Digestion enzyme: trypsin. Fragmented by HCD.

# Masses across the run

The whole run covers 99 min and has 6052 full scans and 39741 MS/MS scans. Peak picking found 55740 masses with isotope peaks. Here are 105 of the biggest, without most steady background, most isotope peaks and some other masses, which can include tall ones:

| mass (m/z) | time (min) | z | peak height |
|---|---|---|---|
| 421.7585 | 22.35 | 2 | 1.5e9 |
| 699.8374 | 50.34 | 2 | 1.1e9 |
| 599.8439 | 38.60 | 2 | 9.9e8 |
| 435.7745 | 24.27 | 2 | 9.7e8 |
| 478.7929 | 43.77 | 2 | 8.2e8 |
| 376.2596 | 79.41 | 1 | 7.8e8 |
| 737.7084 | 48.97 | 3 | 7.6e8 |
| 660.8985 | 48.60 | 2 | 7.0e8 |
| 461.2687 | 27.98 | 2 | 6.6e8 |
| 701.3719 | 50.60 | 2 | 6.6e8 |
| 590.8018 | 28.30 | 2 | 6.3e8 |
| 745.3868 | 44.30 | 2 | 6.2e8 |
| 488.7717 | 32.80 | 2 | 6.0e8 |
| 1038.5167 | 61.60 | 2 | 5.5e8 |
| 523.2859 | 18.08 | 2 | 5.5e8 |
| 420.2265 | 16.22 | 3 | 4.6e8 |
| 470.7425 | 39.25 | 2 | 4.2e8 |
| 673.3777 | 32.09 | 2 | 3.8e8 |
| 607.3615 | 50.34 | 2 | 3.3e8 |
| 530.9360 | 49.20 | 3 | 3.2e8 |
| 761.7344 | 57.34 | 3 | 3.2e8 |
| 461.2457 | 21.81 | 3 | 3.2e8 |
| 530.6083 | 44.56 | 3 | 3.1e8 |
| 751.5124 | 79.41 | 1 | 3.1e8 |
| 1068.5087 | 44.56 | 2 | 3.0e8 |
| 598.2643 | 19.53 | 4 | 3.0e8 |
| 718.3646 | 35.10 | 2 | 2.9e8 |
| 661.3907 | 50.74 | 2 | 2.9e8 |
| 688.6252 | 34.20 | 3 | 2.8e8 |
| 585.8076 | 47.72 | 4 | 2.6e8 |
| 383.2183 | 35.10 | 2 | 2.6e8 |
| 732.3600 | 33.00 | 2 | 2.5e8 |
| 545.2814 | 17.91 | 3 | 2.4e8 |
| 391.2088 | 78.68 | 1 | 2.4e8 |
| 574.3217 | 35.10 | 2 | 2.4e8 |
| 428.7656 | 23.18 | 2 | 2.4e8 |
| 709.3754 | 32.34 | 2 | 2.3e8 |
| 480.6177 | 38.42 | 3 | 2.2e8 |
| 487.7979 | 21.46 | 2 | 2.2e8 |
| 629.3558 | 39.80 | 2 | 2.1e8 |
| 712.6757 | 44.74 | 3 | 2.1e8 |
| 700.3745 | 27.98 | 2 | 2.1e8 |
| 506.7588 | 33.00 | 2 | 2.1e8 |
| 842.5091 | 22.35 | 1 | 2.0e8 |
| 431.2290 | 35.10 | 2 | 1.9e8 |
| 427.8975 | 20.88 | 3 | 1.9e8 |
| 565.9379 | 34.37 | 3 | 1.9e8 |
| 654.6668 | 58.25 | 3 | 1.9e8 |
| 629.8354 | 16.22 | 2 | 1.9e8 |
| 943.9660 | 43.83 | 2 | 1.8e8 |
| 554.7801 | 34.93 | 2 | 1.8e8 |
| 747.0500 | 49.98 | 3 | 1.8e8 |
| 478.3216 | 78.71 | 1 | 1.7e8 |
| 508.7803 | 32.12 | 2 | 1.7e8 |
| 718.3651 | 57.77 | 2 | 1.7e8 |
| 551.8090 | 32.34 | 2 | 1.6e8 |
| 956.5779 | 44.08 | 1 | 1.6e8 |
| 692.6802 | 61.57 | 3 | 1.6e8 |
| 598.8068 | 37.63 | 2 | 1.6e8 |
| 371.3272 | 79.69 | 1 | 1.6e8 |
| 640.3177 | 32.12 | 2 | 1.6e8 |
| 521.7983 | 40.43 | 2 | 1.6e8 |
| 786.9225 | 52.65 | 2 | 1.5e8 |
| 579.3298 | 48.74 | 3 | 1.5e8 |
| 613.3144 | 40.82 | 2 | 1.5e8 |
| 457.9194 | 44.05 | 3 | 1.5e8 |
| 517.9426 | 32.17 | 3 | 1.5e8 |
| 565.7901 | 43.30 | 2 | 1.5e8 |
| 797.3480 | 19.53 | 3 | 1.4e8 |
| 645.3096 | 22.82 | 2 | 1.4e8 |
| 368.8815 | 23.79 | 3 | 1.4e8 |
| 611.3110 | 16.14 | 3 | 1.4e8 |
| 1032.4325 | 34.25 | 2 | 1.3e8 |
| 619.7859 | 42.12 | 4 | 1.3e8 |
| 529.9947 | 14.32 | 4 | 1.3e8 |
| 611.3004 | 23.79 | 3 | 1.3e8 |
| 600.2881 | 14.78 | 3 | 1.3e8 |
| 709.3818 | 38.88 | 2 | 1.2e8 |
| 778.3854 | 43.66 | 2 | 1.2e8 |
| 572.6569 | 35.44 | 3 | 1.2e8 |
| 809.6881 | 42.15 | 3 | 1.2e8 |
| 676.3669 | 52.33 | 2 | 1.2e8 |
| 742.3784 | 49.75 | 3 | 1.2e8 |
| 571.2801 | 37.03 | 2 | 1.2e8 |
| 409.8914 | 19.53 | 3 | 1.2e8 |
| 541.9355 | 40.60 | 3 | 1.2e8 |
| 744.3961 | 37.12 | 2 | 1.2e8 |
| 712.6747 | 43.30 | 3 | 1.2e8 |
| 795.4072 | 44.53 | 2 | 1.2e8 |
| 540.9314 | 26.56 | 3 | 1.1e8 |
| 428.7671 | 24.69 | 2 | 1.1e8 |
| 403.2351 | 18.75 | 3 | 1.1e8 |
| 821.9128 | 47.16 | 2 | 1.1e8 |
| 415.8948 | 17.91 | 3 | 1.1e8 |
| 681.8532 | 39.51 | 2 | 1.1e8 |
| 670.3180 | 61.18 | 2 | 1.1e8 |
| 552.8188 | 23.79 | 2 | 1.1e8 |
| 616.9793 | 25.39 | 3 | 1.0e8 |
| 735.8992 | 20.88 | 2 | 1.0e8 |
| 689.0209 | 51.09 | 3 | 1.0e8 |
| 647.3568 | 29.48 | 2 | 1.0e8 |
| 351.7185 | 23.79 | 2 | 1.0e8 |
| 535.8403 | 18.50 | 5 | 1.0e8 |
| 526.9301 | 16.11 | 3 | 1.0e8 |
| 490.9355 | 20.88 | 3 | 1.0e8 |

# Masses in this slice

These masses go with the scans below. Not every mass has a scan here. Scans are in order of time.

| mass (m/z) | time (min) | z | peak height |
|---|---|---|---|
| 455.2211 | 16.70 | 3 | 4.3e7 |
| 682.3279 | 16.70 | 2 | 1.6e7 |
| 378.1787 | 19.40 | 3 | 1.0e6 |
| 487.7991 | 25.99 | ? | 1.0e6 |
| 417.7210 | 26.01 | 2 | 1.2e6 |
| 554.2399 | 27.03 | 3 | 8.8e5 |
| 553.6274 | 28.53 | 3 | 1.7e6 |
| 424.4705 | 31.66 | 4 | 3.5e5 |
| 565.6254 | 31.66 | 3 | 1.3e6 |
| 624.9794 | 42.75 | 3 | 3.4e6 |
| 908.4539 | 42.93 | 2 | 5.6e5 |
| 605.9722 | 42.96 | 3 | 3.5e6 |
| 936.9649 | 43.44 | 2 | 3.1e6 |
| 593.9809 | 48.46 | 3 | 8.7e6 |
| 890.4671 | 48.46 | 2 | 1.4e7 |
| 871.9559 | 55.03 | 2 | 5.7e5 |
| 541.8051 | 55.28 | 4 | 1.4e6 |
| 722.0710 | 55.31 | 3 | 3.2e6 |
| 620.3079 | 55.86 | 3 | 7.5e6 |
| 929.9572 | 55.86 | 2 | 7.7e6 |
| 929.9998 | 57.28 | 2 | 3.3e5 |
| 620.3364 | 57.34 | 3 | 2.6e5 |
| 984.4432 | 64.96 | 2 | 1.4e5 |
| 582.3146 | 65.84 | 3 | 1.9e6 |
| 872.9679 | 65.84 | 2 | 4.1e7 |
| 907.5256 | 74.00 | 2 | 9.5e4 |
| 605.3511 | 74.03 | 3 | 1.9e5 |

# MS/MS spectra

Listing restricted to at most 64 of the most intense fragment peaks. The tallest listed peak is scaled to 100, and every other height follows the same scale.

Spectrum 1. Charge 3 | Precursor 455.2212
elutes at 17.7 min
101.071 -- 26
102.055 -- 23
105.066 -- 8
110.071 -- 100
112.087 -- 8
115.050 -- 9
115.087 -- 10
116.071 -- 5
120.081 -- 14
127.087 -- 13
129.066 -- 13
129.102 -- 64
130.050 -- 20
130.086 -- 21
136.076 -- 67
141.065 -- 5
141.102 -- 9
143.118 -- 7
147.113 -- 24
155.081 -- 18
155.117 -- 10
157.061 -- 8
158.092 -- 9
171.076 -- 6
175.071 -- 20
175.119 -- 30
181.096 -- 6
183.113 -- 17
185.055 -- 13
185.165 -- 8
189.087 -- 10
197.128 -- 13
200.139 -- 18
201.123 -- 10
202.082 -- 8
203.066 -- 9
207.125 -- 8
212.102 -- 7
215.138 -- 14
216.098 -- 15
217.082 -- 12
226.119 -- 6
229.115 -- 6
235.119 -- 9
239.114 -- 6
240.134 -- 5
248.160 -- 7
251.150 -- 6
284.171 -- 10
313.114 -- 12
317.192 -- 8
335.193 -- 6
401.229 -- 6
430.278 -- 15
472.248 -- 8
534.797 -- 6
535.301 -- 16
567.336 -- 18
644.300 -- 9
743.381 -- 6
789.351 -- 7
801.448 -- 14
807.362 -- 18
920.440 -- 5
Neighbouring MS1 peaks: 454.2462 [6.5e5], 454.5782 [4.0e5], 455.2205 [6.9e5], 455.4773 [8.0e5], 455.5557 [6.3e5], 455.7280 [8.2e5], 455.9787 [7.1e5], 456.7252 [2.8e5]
Call: LDSQIYGDHTSK, probability 0.99
Marked peaks: y1 147.11 | y3 335.19 | y4 472.25 | y6 644.30 | y7 807.36 | y8 920.44 | b2 229.12 | y1-H2O 129.10 | y1-NH3 130.09 | y7-H2O 789.35 | a2 201.12 | imm Q 101.07 | imm H 110.07 | imm Y 136.08

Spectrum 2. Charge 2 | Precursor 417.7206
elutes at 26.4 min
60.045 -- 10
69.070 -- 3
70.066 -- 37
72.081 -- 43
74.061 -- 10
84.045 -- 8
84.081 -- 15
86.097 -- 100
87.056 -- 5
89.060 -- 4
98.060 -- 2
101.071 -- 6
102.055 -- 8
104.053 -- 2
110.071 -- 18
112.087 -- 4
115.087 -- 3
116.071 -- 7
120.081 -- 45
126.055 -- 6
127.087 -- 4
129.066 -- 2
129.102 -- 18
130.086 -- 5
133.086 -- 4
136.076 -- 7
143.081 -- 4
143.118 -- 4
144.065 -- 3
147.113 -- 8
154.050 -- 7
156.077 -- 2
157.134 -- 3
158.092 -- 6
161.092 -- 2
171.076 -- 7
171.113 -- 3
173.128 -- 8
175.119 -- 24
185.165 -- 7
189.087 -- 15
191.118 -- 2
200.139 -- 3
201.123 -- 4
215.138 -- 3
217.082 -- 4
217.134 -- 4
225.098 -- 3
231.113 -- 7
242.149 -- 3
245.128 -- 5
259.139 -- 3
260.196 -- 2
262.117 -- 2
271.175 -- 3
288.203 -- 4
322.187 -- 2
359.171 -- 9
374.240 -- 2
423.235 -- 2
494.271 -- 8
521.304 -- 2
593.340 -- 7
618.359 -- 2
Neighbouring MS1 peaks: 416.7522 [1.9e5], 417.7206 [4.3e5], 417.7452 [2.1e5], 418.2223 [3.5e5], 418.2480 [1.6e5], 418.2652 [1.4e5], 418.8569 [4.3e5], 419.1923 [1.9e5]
Call: SEPFNLK, probability 0.95
Marked peaks: y1 147.11 | y2 260.20 | y3 374.24 | y4 521.30 | y5 618.36 | b2 217.08 | y1-H2O 129.10 | y1-NH3 130.09 | a1 60.05 | a2 189.09 | PF-CO internal 217.13 | PF internal 245.13 | FN internal 262.12 | PFN internal 359.17 | imm P 70.07 | imm E-H2O 84.05 | imm K-NH3 84.08 | imm L/I 86.10 | imm N 87.06 | imm E 102.06 | imm F 120.08

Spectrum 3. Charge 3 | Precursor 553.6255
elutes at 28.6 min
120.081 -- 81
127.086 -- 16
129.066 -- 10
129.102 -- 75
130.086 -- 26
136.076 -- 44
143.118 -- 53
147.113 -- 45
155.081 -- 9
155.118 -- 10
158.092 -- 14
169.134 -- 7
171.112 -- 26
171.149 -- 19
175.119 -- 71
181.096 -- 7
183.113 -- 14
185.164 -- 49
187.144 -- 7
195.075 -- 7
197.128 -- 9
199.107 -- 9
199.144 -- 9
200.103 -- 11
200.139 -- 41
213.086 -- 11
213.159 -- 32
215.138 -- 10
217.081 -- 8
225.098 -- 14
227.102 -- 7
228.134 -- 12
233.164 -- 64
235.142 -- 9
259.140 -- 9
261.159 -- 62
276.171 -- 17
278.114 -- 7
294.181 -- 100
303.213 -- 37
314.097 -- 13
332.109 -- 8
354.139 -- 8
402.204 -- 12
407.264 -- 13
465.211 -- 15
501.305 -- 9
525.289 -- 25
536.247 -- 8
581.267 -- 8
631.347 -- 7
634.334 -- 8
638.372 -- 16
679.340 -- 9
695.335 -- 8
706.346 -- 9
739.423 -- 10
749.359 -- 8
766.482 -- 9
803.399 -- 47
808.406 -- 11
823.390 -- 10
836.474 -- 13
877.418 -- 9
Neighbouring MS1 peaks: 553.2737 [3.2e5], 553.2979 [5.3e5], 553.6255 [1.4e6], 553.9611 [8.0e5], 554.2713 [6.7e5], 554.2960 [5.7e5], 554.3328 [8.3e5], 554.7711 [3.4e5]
Call: NLSHELEPTLNVHR, probability 0.99
Marked peaks: y1 175.12 | y4 525.29 | y5 638.37 | y6 739.42 | y7 836.47 | b2 228.13 | b5 581.27 | b7 823.39 | y1-NH3 158.09 | a2 200.14

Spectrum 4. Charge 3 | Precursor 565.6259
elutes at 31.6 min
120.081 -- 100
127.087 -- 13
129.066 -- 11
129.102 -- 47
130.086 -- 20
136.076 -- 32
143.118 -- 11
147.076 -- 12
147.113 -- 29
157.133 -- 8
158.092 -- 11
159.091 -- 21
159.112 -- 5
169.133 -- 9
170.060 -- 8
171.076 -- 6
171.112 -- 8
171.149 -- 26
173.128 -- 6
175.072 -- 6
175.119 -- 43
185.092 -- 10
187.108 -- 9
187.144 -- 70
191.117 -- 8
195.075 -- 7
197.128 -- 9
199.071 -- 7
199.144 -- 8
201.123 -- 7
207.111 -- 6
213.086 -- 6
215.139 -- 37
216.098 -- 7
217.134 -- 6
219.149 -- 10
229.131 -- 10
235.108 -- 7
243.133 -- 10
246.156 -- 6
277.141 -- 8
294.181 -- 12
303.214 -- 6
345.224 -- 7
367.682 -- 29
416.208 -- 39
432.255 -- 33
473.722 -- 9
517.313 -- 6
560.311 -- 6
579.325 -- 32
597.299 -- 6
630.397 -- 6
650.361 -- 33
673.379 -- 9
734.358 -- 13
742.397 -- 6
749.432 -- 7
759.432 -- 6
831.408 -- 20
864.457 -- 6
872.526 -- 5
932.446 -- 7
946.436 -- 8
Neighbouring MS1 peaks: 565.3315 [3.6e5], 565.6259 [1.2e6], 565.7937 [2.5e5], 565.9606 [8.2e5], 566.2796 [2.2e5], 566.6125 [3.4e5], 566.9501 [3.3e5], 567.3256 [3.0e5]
Call: DPHRPVEDVAFSVAR, probability 0.99
Marked peaks: y1 175.12 | y2 246.16 | y3 345.22 | y4 432.26 | y5 579.33 | y6 650.36 | y7 749.43 | y8 864.46 | b2 213.09 | b7 831.41 | b7++ 416.21 | b8 946.44 | b8++ 473.72 | y1-NH3 158.09 | y2-NH3 229.13 | b2-H2O 195.08 | a2 185.09 | imm F 120.08

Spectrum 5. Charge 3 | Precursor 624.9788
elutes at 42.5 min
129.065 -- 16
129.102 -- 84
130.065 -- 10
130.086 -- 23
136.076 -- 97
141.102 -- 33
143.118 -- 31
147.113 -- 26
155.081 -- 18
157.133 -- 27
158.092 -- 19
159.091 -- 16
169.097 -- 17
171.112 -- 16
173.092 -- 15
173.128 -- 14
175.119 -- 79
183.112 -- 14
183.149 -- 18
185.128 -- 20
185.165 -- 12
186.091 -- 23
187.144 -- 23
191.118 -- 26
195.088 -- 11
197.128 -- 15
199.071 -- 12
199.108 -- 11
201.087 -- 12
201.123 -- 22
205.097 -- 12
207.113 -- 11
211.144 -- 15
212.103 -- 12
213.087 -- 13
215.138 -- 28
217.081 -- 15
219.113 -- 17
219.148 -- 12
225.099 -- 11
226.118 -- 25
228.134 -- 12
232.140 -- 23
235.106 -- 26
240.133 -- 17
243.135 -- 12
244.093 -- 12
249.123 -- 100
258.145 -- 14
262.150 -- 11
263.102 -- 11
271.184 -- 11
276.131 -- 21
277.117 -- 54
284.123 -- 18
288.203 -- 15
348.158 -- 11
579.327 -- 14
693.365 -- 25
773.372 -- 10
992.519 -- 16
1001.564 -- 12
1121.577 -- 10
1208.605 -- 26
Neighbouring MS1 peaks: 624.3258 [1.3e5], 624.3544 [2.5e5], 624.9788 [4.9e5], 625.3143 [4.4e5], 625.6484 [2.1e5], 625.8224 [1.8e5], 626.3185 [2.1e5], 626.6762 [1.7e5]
Call: FEAFGLSENK(+57.02)NQYLR, probability 0.70
Marked peaks: y1 175.12 | y2 288.20 | y4 579.33 | y5 693.37 | y7 992.52 | y8 1121.58 | y9 1208.61 | b2 277.12 | b3 348.16 | y1-NH3 158.09 | a2 249.12 | GLS-H2O internal 240.13 | GLS internal 258.15 | imm Y 136.08

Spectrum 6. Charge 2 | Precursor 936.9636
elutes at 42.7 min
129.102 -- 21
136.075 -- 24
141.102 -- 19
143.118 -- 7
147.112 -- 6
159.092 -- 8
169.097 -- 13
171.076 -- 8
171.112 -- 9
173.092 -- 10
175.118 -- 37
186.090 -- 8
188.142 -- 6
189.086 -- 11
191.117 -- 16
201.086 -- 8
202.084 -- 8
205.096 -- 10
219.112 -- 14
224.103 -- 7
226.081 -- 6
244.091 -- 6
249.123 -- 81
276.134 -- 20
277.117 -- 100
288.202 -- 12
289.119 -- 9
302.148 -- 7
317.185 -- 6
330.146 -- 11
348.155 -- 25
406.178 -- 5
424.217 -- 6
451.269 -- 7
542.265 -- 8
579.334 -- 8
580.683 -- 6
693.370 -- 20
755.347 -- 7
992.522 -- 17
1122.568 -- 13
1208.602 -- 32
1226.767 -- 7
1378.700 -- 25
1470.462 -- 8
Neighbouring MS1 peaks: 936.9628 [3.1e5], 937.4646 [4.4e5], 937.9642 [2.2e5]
Call: FEAFGLSENK(+57.02)NQYLR, probability 0.75
Marked peaks: y1 175.12 | y2 288.20 | y3 451.27 | y4 579.33 | y5 693.37 | y7 992.52 | y9 1208.60 | y11 1378.70 | b2 277.12 | b3 348.16 | b3-H2O 330.15 | a2 249.12 | GL-CO internal 143.12 | GL internal 171.11 | EA-CO internal 173.09 | AF-CO internal 191.12 | EA internal 201.09 | FG internal 205.10 | AF internal 219.11 | EN-H2O internal 226.08 | EN internal 244.09 | AFG internal 276.13 | NK(+57.02)NQ internal 542.27 | imm Y 136.08

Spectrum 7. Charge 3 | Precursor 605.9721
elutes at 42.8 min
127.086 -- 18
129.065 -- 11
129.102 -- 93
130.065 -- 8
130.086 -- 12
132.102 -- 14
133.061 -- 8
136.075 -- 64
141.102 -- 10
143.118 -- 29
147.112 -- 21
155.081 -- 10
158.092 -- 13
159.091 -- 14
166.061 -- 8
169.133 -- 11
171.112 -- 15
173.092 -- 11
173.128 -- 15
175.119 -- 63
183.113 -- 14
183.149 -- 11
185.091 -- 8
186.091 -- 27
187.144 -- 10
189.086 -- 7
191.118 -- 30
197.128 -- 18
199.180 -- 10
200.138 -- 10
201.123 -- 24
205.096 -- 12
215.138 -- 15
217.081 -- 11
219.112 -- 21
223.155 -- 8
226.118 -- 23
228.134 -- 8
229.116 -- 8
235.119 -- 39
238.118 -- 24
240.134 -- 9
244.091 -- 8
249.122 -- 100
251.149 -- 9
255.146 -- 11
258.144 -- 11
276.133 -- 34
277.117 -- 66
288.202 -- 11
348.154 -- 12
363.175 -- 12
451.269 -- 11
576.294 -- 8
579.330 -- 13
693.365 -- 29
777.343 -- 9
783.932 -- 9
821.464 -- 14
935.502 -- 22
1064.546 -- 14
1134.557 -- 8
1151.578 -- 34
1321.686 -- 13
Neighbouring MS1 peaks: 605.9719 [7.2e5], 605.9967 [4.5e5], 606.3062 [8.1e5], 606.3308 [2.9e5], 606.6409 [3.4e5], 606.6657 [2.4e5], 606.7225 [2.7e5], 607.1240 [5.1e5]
Call: FEAFGLSENKNQYLR, probability 0.99
Marked peaks: y1 175.12 | y2 288.20 | y3 451.27 | y4 579.33 | y5 693.37 | y6 821.46 | y7 935.50 | y8 1064.55 | y9 1151.58 | y9++ 576.29 | y11 1321.69 | b2 277.12 | b3 348.15 | y1-NH3 158.09 | y9-NH3 1134.56 | a2 249.12 | GLS-H2O internal 240.13 | GLS internal 258.14 | AFG internal 276.13 | imm Y 136.08

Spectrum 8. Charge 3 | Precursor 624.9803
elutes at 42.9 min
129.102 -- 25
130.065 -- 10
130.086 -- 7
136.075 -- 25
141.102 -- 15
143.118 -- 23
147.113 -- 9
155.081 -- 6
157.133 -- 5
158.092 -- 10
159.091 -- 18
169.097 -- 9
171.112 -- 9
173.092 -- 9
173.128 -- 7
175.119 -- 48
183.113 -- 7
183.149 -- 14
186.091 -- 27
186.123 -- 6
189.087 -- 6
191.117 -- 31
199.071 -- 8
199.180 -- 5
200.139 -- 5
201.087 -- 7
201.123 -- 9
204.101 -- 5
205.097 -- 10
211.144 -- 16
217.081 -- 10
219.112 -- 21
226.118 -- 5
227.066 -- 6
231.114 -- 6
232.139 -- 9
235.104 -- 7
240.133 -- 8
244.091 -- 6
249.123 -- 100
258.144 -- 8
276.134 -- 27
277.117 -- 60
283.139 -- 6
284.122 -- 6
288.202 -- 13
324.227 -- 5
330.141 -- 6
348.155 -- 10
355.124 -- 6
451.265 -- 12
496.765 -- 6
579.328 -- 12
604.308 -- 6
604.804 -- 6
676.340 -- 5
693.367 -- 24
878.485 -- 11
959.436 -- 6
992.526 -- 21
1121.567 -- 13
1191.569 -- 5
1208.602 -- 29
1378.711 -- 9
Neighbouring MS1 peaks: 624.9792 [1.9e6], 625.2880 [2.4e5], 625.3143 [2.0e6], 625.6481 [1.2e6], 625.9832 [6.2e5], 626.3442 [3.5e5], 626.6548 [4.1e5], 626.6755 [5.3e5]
Compared with scan 7, this peptide measures about 57.02 Da heavier. The peaks in common include scan 7's b2, b3, y1, y2, y3, y4 and y5. Moved by the same mass, divided by the ion's charge: scan 7's y6 to 878.49, y7 to 992.53, y8 to 1121.57, y9 to 1208.60, y9++ to 604.80.
Call: FEAFGLSENK(+57.02)NQYLR, probability 0.90
Marked peaks: y1 175.12 | y2 288.20 | y3 451.27 | y4 579.33 | y5 693.37 | y6 878.49 | y7 992.53 | y7++ 496.77 | y8 1121.57 | y9 1208.60 | y9++ 604.80 | y11 1378.71 | b2 277.12 | b3 348.16 | y1-NH3 158.09 | y5-NH3 676.34 | y9-NH3 1191.57 | b3-H2O 330.14 | a2 249.12 | GL-CO internal 143.12 | GL internal 171.11 | EA-CO internal 173.09 | LS-CO internal 173.13 | LS-H2O internal 183.11 | SE-CO internal 189.09 | AF-CO internal 191.12 | SE-H2O internal 199.07 | EA internal 201.09 | LS internal 201.12 | FG internal 205.10 | SE internal 217.08 | AF internal 219.11 | GLS-H2O internal 240.13 | EN internal 244.09 | GLS internal 258.14 | AFG internal 276.13 | imm Y 136.08

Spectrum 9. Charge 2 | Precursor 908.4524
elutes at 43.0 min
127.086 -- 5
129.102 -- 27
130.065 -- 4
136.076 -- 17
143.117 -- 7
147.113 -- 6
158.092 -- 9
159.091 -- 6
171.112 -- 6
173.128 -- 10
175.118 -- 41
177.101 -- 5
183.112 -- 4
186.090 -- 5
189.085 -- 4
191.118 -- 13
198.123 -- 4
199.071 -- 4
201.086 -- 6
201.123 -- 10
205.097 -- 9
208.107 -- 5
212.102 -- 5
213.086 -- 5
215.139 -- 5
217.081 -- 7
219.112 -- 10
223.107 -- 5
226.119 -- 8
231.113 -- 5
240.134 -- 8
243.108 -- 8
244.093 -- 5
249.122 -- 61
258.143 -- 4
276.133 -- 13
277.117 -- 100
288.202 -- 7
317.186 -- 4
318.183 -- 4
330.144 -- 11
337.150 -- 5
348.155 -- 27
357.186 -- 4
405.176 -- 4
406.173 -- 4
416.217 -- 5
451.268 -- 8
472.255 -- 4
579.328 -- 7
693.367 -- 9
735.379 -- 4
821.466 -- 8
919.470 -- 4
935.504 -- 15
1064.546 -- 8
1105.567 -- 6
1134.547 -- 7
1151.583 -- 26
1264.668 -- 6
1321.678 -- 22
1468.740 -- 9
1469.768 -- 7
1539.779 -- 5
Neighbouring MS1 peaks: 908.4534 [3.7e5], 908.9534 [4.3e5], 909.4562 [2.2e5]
Same neutral mass as scan 7, in a different charge state and at about the same time. The peaks in common include that scan's y3, y4, y5, y6, y7, y8, y9 and y11.
Call: FEAFGLSENKNQYLR, probability 0.99
Marked peaks: y1 175.12 | y2 288.20 | y3 451.27 | y4 579.33 | y5 693.37 | y6 821.47 | y7 935.50 | y8 1064.55 | y9 1151.58 | y10 1264.67 | y11 1321.68 | y12 1468.74 | y13 1539.78 | b2 277.12 | b3 348.16 | y1-NH3 158.09 | y9-NH3 1134.55 | b3-H2O 330.14 | a2 249.12 | GL-CO internal 143.12 | GL internal 171.11 | LS-CO internal 173.13 | FG-CO internal 177.10 | LS-H2O internal 183.11 | SE-CO internal 189.09 | AF-CO internal 191.12 | SE-H2O internal 199.07 | EA internal 201.09 | LS internal 201.12 | FG internal 205.10 | SE internal 217.08 | AF internal 219.11 | GLS-H2O internal 240.13 | NQ internal 243.11 | EN internal 244.09 | GLS internal 258.14 | AFG internal 276.13 | FGL internal 318.18 | NKN internal 357.19 | EAFG internal 405.18 | NQY internal 406.17 | imm Y 136.08

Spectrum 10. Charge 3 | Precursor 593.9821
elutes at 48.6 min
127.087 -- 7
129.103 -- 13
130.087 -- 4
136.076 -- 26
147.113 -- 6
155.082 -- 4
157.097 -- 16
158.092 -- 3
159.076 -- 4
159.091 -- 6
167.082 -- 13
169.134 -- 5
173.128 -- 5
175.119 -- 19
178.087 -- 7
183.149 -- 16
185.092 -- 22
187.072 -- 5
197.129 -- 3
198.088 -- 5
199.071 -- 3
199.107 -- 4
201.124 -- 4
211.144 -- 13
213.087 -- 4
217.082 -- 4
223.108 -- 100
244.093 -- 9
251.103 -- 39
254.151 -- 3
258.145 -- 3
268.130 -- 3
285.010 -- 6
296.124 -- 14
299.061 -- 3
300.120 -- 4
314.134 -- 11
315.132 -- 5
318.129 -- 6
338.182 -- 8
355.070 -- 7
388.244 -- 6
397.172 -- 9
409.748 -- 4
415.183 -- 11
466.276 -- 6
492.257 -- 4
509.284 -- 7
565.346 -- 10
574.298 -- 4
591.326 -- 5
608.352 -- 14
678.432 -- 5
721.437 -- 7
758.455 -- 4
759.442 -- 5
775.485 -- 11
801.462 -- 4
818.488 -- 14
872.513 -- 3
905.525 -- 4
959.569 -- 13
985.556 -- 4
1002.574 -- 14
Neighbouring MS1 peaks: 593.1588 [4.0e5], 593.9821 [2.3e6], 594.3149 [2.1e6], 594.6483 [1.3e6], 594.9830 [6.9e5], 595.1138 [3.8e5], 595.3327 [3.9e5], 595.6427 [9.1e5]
Call: SYLPSETPSPLVK(+43.01)YR, probability 0.90
Marked peaks: y1 175.12 | y2 338.18 | y3 509.28 | y4 608.35 | y5 721.44 | y6 818.49 | y6++ 409.75 | y7 905.53 | y8 1002.57 | b2 251.10 | y1-NH3 158.09 | y3-NH3 492.26 | y4-NH3 591.33 | y6-NH3 801.46 | y8-NH3 985.56 | a2 223.11 | PS-CO internal 157.10 | PS-H2O internal 167.08 | LP-CO internal 183.15 | PS internal 185.09 | SE-H2O internal 199.07 | TP internal 199.11 | LP internal 211.14 | SE internal 217.08 | PSE-H2O internal 296.12 | SET-H2O internal 300.12 | PSE internal 314.13 | SET internal 318.13 | PSET internal 415.18 | imm Y 136.08

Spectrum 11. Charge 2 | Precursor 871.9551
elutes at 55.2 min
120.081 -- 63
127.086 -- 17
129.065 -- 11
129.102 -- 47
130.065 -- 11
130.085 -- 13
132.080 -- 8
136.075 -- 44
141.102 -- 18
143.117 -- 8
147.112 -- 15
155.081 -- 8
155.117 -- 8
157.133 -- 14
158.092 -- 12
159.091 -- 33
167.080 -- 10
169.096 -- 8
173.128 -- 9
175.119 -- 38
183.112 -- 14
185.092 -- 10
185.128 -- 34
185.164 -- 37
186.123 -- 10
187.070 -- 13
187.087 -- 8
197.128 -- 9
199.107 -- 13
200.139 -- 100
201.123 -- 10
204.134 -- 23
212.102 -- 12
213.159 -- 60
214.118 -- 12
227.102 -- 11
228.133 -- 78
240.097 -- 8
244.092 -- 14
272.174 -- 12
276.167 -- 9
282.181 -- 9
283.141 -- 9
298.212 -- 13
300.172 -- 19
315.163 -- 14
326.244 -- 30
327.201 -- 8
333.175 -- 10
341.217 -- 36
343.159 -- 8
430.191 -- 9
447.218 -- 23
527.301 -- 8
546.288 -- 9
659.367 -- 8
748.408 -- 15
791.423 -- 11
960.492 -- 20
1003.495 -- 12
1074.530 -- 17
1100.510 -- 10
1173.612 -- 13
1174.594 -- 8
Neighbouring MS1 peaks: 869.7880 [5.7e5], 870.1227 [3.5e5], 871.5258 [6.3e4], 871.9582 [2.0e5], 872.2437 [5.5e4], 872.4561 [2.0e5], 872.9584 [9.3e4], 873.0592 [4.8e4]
Call: NILWVNPDC(+57.02)GLK(+57.02)TR, probability 0.70
Marked peaks: y1 175.12 | y2 276.17 | y6 791.42 | y8 1003.50 | b2 228.13 | b3 341.22 | b4 527.30 | y1-NH3 158.09 | y9-NH3 1100.51 | a2 200.14 | imm W 159.09

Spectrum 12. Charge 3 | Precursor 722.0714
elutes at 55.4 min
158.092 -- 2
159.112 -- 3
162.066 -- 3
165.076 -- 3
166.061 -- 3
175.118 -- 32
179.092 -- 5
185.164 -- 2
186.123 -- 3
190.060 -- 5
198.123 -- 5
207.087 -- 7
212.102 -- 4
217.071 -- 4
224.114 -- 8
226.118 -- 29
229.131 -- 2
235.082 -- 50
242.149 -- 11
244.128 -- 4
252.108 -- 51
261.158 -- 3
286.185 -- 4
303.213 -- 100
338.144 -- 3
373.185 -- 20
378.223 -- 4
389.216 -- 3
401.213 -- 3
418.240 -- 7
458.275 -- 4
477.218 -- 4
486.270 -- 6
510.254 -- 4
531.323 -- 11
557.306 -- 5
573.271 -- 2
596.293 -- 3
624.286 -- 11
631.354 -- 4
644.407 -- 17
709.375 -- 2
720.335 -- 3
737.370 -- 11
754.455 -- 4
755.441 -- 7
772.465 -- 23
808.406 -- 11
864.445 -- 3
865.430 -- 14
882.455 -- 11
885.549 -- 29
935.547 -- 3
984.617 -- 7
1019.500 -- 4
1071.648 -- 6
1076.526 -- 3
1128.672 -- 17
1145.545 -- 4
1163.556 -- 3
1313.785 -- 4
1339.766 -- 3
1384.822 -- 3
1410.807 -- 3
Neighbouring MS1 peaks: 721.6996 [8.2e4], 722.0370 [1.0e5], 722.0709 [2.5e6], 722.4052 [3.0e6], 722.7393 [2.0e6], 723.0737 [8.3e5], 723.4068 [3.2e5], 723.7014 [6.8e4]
Call: NHPQFLAGK(+43.01)GSVLQILDKR, probability 0.90
Marked peaks: y1 175.12 | y2 303.21 | y3 418.24 | y4 531.32 | y5 644.41 | y6 772.47 | y7 885.55 | y8 984.62 | y9 1071.65 | y10 1128.67 | b2 252.11 | b4 477.22 | b5 624.29 | b6 737.37 | b7 808.41 | b8 865.43 | y1-NH3 158.09 | y2-NH3 286.19 | y3-NH3 401.21 | y6-H2O 754.46 | y6-NH3 755.44 | y6-NH3++ 378.22 | y12-NH3 1339.77 | y13-NH3 1410.81 | b2-NH3 235.08 | b9-NH3 1019.50 | b9-NH3++ 510.25 | b10-NH3 1076.53 | b11-NH3 1163.56 | a2 224.11 | a5 596.29 | a6 709.38 | PQ-CO internal 198.12 | PQ internal 226.12 | LQ internal 242.15 | DK internal 244.13 | FL internal 261.16 | PQF internal 373.19 | QFL internal 389.22 | PQFL internal 486.27 | PQFLA internal 557.31

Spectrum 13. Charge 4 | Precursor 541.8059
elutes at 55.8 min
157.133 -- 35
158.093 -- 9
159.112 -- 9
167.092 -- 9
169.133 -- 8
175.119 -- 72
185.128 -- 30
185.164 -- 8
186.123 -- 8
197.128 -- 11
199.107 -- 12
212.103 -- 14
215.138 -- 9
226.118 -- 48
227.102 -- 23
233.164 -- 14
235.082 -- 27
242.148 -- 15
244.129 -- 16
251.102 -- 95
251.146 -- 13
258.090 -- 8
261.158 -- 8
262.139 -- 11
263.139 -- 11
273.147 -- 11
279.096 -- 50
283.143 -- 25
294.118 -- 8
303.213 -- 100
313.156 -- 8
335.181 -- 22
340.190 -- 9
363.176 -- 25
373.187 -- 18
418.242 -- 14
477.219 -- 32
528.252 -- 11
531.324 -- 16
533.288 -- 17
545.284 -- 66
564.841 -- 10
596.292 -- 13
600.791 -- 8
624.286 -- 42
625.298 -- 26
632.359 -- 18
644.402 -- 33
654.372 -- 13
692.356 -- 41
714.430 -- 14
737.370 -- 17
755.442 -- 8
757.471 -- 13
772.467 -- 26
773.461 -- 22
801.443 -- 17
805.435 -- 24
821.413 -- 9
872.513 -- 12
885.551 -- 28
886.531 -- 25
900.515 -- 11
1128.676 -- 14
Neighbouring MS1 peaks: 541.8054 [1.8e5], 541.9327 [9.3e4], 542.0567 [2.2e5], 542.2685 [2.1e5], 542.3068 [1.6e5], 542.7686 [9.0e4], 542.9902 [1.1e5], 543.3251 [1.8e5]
Same neutral mass as scan 12, at another charge and at about the same time. The peaks in common include scan 12's y1, y2, y3, y4, y5, y6, y7 and y10.
Call: NHPQFLAGK(+43.01)GSVLQILDKR, probability 0.85
Marked peaks: y1 175.12 | y2 303.21 | y3 418.24 | y4 531.32 | y5 644.40 | y6 772.47 | y7 885.55 | y10 1128.68 | y10++ 564.84 | y13++ 714.43 | b4 477.22 | b5 624.29 | b6 737.37 | y1-NH3 158.09 | y6-NH3 755.44 | b2-NH3 235.08 | a5 596.29 | GSV-H2O internal 226.12 | LAG internal 242.15 | GSV internal 244.13 | HPQ internal 363.18 | PQF internal 373.19

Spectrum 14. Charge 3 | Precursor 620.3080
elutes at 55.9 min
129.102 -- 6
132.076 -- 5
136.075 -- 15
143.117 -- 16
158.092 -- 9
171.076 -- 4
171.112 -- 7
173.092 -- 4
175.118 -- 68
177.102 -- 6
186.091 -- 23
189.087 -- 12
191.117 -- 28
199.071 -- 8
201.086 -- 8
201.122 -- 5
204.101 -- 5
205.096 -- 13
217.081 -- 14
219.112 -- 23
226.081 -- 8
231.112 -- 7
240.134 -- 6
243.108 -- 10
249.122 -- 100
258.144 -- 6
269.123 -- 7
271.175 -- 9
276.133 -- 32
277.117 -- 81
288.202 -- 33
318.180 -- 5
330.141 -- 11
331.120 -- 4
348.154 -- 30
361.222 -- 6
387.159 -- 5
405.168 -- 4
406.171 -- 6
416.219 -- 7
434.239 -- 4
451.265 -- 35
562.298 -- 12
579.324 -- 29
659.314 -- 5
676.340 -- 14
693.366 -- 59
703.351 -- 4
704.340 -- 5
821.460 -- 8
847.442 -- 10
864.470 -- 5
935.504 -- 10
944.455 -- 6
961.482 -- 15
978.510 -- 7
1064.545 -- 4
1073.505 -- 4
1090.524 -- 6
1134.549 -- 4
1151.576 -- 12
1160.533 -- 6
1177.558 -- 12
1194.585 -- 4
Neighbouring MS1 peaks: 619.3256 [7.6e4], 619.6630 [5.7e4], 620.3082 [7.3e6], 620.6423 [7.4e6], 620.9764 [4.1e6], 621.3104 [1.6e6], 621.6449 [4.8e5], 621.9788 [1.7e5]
Against scan 8, this peptide measures about 14.02 Da lighter. Recurring here: scan 8's b2, b3, y1, y2, y3, y4 and y5. Moved by the same mass: scan 8's y6 to 864.47, y7 to 978.51, y9 to 1194.59.
Call: FEAFGLSENK(+43.01)NQYLR, probability 0.90
Marked peaks: y1 175.12 | y2 288.20 | y3 451.27 | y4 579.32 | y5 693.37 | y6 864.47 | y7 978.51 | y9 1194.59 | b2 277.12 | b3 348.15 | y1-NH3 158.09 | y2-NH3 271.18 | y3-NH3 434.24 | y4-NH3 562.30 | y5-NH3 676.34 | y6-NH3 847.44 | y7-NH3 961.48 | y8-NH3 1090.52 | y9-NH3 1177.56 | b3-H2O 330.14 | a2 249.12 | GL-CO internal 143.12 | GL internal 171.11 | EA-CO internal 173.09 | FG-CO internal 177.10 | SE-CO internal 189.09 | AF-CO internal 191.12 | SE-H2O internal 199.07 | EA internal 201.09 | LS internal 201.12 | FG internal 205.10 | SE internal 217.08 | AF internal 219.11 | GLS-H2O internal 240.13 | NQ internal 243.11 | GLS internal 258.14 | AFG internal 276.13 | FGL internal 318.18 | NQY internal 406.17 | imm Y 136.08

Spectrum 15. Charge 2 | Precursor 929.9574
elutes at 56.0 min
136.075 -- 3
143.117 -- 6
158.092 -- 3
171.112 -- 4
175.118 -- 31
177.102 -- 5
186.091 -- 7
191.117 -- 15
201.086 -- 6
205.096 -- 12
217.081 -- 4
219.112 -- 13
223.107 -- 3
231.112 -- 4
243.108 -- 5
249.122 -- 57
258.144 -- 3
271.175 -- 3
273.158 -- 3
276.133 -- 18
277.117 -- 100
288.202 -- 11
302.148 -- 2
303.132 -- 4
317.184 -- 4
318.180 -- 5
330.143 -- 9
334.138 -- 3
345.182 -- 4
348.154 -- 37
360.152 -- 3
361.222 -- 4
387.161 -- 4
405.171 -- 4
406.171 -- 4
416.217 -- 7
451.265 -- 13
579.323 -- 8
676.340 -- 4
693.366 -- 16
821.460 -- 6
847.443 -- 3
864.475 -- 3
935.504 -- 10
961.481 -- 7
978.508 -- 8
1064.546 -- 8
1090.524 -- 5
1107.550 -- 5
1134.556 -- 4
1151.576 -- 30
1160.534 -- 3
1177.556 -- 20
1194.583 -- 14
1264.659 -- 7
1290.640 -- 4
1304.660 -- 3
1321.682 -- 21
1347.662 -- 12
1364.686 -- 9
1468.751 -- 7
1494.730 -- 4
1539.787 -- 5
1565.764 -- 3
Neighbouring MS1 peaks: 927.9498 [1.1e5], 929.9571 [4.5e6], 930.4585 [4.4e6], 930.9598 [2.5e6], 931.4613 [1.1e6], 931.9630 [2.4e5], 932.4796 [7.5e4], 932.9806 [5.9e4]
Same neutral mass and time as scan 14, whose b3, y2, y3, y4, y5, y6, y7 and y9 recur. So it is probably the same peptide, though this scan can't settle it alone.
Call: unassigned

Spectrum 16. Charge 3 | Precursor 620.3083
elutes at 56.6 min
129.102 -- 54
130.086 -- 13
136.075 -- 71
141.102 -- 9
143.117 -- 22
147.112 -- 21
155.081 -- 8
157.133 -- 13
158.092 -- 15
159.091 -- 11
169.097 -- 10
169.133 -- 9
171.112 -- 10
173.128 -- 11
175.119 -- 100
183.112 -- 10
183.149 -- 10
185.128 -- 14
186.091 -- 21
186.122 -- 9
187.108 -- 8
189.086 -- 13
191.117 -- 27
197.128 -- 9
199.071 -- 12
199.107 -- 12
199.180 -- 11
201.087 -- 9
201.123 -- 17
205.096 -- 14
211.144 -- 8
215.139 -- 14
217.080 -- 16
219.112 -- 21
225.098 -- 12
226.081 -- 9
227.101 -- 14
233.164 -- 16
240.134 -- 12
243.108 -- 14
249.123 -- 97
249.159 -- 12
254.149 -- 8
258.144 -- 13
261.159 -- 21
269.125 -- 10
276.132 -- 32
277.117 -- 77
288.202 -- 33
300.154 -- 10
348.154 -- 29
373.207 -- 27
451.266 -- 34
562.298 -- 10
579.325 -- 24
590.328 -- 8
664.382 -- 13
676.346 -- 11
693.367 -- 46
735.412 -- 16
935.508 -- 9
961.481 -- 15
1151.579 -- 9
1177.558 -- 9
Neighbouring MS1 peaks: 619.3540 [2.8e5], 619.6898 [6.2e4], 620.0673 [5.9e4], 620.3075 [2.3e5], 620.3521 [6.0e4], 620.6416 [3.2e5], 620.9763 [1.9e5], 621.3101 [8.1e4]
Same neutral mass and time as scan 14, whose b2, b3, y2, y3, y4 and y5 recur. So this is probably the same peptide, though this scan can't settle it alone.
Call: not identified

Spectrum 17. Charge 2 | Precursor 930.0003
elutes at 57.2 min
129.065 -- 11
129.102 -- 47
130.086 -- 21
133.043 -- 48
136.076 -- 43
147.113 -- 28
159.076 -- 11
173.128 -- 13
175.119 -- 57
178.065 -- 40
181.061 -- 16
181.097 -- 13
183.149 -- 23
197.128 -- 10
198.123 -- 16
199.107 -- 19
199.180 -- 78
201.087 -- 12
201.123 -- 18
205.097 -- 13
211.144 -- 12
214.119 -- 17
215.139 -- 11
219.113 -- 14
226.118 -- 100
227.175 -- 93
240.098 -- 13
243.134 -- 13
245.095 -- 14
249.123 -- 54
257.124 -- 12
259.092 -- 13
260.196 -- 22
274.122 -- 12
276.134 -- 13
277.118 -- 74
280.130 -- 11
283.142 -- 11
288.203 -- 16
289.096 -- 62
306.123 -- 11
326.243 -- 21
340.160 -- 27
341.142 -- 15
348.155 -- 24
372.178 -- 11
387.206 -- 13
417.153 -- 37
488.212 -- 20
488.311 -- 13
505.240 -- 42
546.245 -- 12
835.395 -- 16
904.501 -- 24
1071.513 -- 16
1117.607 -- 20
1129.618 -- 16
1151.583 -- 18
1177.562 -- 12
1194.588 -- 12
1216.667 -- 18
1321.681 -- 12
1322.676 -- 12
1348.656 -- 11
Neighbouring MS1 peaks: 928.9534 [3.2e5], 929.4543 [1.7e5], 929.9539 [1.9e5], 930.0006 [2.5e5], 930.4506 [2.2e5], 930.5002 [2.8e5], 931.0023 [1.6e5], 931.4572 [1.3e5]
Call: IIC(+57.02)QQVNVSSLEEVIK, probability 0.99
Marked peaks: y1 147.11 | y2 260.20 | y4 488.31 | y8 904.50 | y10 1117.61 | y11 1216.67 | b2 227.18 | b3 387.21 | y1-H2O 129.10 | y1-NH3 130.09 | a2 199.18 | LEE internal 372.18 | C(+57.02)QQ internal 417.15 | imm C(cam) 133.04

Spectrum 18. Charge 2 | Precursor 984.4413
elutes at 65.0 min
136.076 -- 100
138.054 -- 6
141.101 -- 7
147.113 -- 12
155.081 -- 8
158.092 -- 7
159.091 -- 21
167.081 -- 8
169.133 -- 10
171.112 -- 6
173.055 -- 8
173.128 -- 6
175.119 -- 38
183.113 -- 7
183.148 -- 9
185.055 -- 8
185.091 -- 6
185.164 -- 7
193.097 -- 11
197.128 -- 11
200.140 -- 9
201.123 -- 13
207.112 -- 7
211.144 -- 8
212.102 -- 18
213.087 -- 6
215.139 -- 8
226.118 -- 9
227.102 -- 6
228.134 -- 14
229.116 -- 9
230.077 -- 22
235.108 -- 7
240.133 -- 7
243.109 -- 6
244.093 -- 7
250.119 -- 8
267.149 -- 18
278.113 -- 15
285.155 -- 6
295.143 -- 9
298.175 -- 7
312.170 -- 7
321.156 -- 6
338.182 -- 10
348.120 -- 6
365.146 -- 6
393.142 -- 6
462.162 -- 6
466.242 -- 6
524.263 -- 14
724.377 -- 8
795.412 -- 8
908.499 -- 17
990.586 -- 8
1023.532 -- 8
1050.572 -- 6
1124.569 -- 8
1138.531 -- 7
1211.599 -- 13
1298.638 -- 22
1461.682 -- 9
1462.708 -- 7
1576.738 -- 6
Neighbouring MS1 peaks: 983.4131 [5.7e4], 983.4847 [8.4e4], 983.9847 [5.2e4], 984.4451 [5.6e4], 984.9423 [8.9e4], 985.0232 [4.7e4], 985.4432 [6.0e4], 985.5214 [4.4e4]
Call: DGGYNYSSTDLASIWYR, probability 0.99
Marked peaks: y1 175.12 | y2 338.18 | y3 524.26 | y5 724.38 | y6 795.41 | y7 908.50 | y8 1023.53 | y9 1124.57 | y10 1211.60 | y11 1298.64 | y12 1461.68 | b2 173.06 | b3 230.08 | b4 393.14 | y1-NH3 158.09 | y2-NH3 321.16 | a4 365.15 | SI-CO internal 173.13 | SI-H2O internal 183.11 | SI internal 201.12 | DL internal 229.12 | YN-CO internal 250.12 | YN internal 278.11 | imm Y 136.08 | imm W 159.09

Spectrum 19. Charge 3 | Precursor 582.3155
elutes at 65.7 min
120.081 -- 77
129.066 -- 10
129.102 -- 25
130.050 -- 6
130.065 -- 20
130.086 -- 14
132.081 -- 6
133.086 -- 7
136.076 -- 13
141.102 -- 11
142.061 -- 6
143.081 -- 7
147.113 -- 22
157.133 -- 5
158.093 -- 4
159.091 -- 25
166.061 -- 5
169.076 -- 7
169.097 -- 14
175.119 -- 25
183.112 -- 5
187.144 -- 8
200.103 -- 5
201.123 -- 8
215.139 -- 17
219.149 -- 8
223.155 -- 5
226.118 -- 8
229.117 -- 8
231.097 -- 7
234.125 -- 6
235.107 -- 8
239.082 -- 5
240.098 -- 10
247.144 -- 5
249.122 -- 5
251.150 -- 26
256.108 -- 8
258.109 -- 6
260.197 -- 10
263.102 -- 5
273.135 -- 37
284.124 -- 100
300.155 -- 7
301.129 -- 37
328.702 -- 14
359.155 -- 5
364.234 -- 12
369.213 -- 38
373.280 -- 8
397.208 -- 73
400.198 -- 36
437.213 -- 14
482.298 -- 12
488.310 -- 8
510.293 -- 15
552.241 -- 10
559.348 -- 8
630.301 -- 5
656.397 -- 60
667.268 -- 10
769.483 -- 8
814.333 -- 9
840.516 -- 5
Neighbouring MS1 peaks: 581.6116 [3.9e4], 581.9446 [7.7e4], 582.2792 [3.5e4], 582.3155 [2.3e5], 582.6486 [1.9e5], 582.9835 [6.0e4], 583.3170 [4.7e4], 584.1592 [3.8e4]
Call: NWVFTEQALPADLIK, probability 0.99
Marked peaks: y1 147.11 | y2 260.20 | y3 373.28 | y3++ 187.14 | y4 488.31 | y5 559.35 | y6 656.40 | y6++ 328.70 | y7 769.48 | y8 840.52 | b2 301.13 | b3 400.20 | y1-H2O 129.10 | y1-NH3 130.09 | b5-H2O 630.30 | a2 273.14 | PAD internal 284.12 | ADL internal 300.16 | TEQ internal 359.16 | LPAD internal 397.21 | PADLI internal 510.29 | imm F 120.08 | imm W 159.09

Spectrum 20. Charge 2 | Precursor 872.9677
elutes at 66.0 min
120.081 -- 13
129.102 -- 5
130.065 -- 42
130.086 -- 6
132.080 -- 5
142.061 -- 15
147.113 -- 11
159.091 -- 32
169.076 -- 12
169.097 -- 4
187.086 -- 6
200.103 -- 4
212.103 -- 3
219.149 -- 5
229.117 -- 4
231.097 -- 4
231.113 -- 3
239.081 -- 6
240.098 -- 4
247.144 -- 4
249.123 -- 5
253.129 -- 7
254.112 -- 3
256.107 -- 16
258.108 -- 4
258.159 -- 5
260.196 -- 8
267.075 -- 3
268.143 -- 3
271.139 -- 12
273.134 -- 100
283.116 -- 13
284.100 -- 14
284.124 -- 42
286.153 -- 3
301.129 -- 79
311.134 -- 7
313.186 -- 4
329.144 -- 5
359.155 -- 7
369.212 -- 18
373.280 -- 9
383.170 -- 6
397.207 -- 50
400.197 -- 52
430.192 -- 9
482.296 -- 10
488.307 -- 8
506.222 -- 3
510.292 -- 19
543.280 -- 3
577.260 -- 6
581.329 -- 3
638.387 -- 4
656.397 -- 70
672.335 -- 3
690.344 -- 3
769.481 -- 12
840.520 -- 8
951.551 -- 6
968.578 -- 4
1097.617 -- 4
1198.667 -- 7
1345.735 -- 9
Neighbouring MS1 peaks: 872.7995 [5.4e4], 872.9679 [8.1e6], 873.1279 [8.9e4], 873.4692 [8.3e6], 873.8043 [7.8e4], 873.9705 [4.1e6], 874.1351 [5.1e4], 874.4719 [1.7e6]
Same neutral mass as scan 19, at another charge and at about the same time. Recurring here: that scan's b3, y1, y2, y3, y4, y6, y7 and y8.
Call: NWVFTEQALPADLIK, probability 0.99
Marked peaks: y1 147.11 | y2 260.20 | y3 373.28 | y4 488.31 | y6 656.40 | y7 769.48 | y8 840.52 | y9 968.58 | y10 1097.62 | y11 1198.67 | y12 1345.74 | b2 301.13 | b3 400.20 | y1-H2O 129.10 | y1-NH3 130.09 | y6-H2O 638.39 | y9-NH3 951.55 | b2-H2O 283.12 | b2-NH3 284.10 | b3-NH3 383.17 | a2 273.13 | PA internal 169.10 | QA internal 200.10 | VF-CO internal 219.15 | DL internal 229.12 | TE internal 231.10 | FT-H2O internal 231.11 | EQ-H2O internal 240.10 | VF internal 247.14 | FT internal 249.12 | EQ internal 258.11 | WV-CO internal 258.16 | PAD internal 284.12 | WV internal 286.15 | EQA-H2O internal 311.13 | QAL internal 313.19 | EQA internal 329.14 | TEQ internal 359.16 | LPAD internal 397.21 | TEQA internal 430.19 | FTEQ internal 506.22 | PADLI internal 510.29 | imm F 120.08 | imm W 159.09

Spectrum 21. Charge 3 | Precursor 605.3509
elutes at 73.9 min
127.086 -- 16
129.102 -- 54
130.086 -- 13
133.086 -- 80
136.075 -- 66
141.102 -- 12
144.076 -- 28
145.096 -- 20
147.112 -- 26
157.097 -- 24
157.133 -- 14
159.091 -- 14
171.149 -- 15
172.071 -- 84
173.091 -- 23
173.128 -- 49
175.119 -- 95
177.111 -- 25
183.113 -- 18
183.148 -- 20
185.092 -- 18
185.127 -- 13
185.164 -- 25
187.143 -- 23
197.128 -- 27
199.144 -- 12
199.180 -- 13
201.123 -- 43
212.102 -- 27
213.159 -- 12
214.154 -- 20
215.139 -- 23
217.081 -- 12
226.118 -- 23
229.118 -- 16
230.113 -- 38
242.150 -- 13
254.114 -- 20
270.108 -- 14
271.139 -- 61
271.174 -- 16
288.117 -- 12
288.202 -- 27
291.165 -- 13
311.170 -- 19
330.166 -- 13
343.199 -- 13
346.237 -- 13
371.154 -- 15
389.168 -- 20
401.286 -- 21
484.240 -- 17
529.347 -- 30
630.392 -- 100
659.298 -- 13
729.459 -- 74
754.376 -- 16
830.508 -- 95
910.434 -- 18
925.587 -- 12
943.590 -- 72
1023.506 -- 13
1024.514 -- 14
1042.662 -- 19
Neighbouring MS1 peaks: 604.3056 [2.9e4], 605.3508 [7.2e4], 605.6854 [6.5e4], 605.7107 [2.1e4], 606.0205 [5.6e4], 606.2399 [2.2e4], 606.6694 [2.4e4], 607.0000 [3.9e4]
Call: NGVTATDLVLTVTQILR, probability 0.99
Marked peaks: y1 175.12 | y2 288.20 | y3 401.29 | y4 529.35 | y5 630.39 | y6 729.46 | y7 830.51 | y8 943.59 | y9 1042.66 | b2 172.07 | b3 271.14 | b7 659.30 | y2-NH3 271.17 | y8-H2O 925.59 | b3-NH3 254.11 | b8-H2O 754.38 | a2 144.08 | GV-CO internal 129.10 | TA-CO internal 145.10 | GV internal 157.10 | TA internal 173.09 | VT-CO internal 173.13 | VT-H2O internal 183.11 | LV-CO internal 185.16 | LT-CO internal 187.14 | LT-H2O internal 197.13 | VT internal 201.12 | TQ-H2O internal 212.10 | LV internal 213.16 | QI-CO internal 214.15 | LT internal 215.14 | TD internal 217.08 | DL internal 229.12 | TQ internal 230.11 | QI internal 242.15 | ATD-H2O internal 270.11 | ATD internal 288.12 | TDL internal 330.17 | TQI internal 343.20 | TATD internal 389.17

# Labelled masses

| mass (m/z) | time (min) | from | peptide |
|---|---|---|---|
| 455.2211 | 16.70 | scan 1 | LDSQIYGDHTSK |
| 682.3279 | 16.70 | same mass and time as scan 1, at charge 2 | LDSQIYGDHTSK |
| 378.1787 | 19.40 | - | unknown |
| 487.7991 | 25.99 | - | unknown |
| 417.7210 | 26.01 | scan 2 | SEPFNLK |
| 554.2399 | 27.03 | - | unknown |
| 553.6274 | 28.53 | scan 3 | NLSHELEPTLNVHR |
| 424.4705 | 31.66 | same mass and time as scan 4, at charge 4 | DPHRPVEDVAFSVAR |
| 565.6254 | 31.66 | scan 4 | DPHRPVEDVAFSVAR |
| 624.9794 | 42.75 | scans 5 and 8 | FEAFGLSENK(+57.02)NQYLR |
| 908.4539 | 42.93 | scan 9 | FEAFGLSENKNQYLR |
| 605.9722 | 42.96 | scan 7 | FEAFGLSENKNQYLR |
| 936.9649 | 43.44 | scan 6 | FEAFGLSENK(+57.02)NQYLR (uncertain) |
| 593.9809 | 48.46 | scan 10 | SYLPSETPSPLVK(+43.01)YR |
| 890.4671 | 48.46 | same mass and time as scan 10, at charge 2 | SYLPSETPSPLVK(+43.01)YR |
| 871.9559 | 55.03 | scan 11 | NILWVNPDC(+57.02)GLK(+57.02)TR (uncertain) |
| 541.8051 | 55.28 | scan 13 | NHPQFLAGK(+43.01)GSVLQILDKR |
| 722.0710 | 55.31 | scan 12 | NHPQFLAGK(+43.01)GSVLQILDKR |
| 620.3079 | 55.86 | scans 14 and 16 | FEAFGLSENK(+43.01)NQYLR |
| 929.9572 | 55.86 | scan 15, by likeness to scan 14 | FEAFGLSENK(+43.01)NQYLR |
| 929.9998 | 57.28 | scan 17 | IIC(+57.02)QQVNVSSLEEVIK |
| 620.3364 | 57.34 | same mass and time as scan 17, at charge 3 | IIC(+57.02)QQVNVSSLEEVIK |
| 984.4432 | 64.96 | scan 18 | DGGYNYSSTDLASIWYR |
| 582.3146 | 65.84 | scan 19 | NWVFTEQALPADLIK |
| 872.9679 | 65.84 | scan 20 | NWVFTEQALPADLIK |
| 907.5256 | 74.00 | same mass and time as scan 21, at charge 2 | NGVTATDLVLTVTQILR |
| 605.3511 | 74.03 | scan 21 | NGVTATDLVLTVTQILR |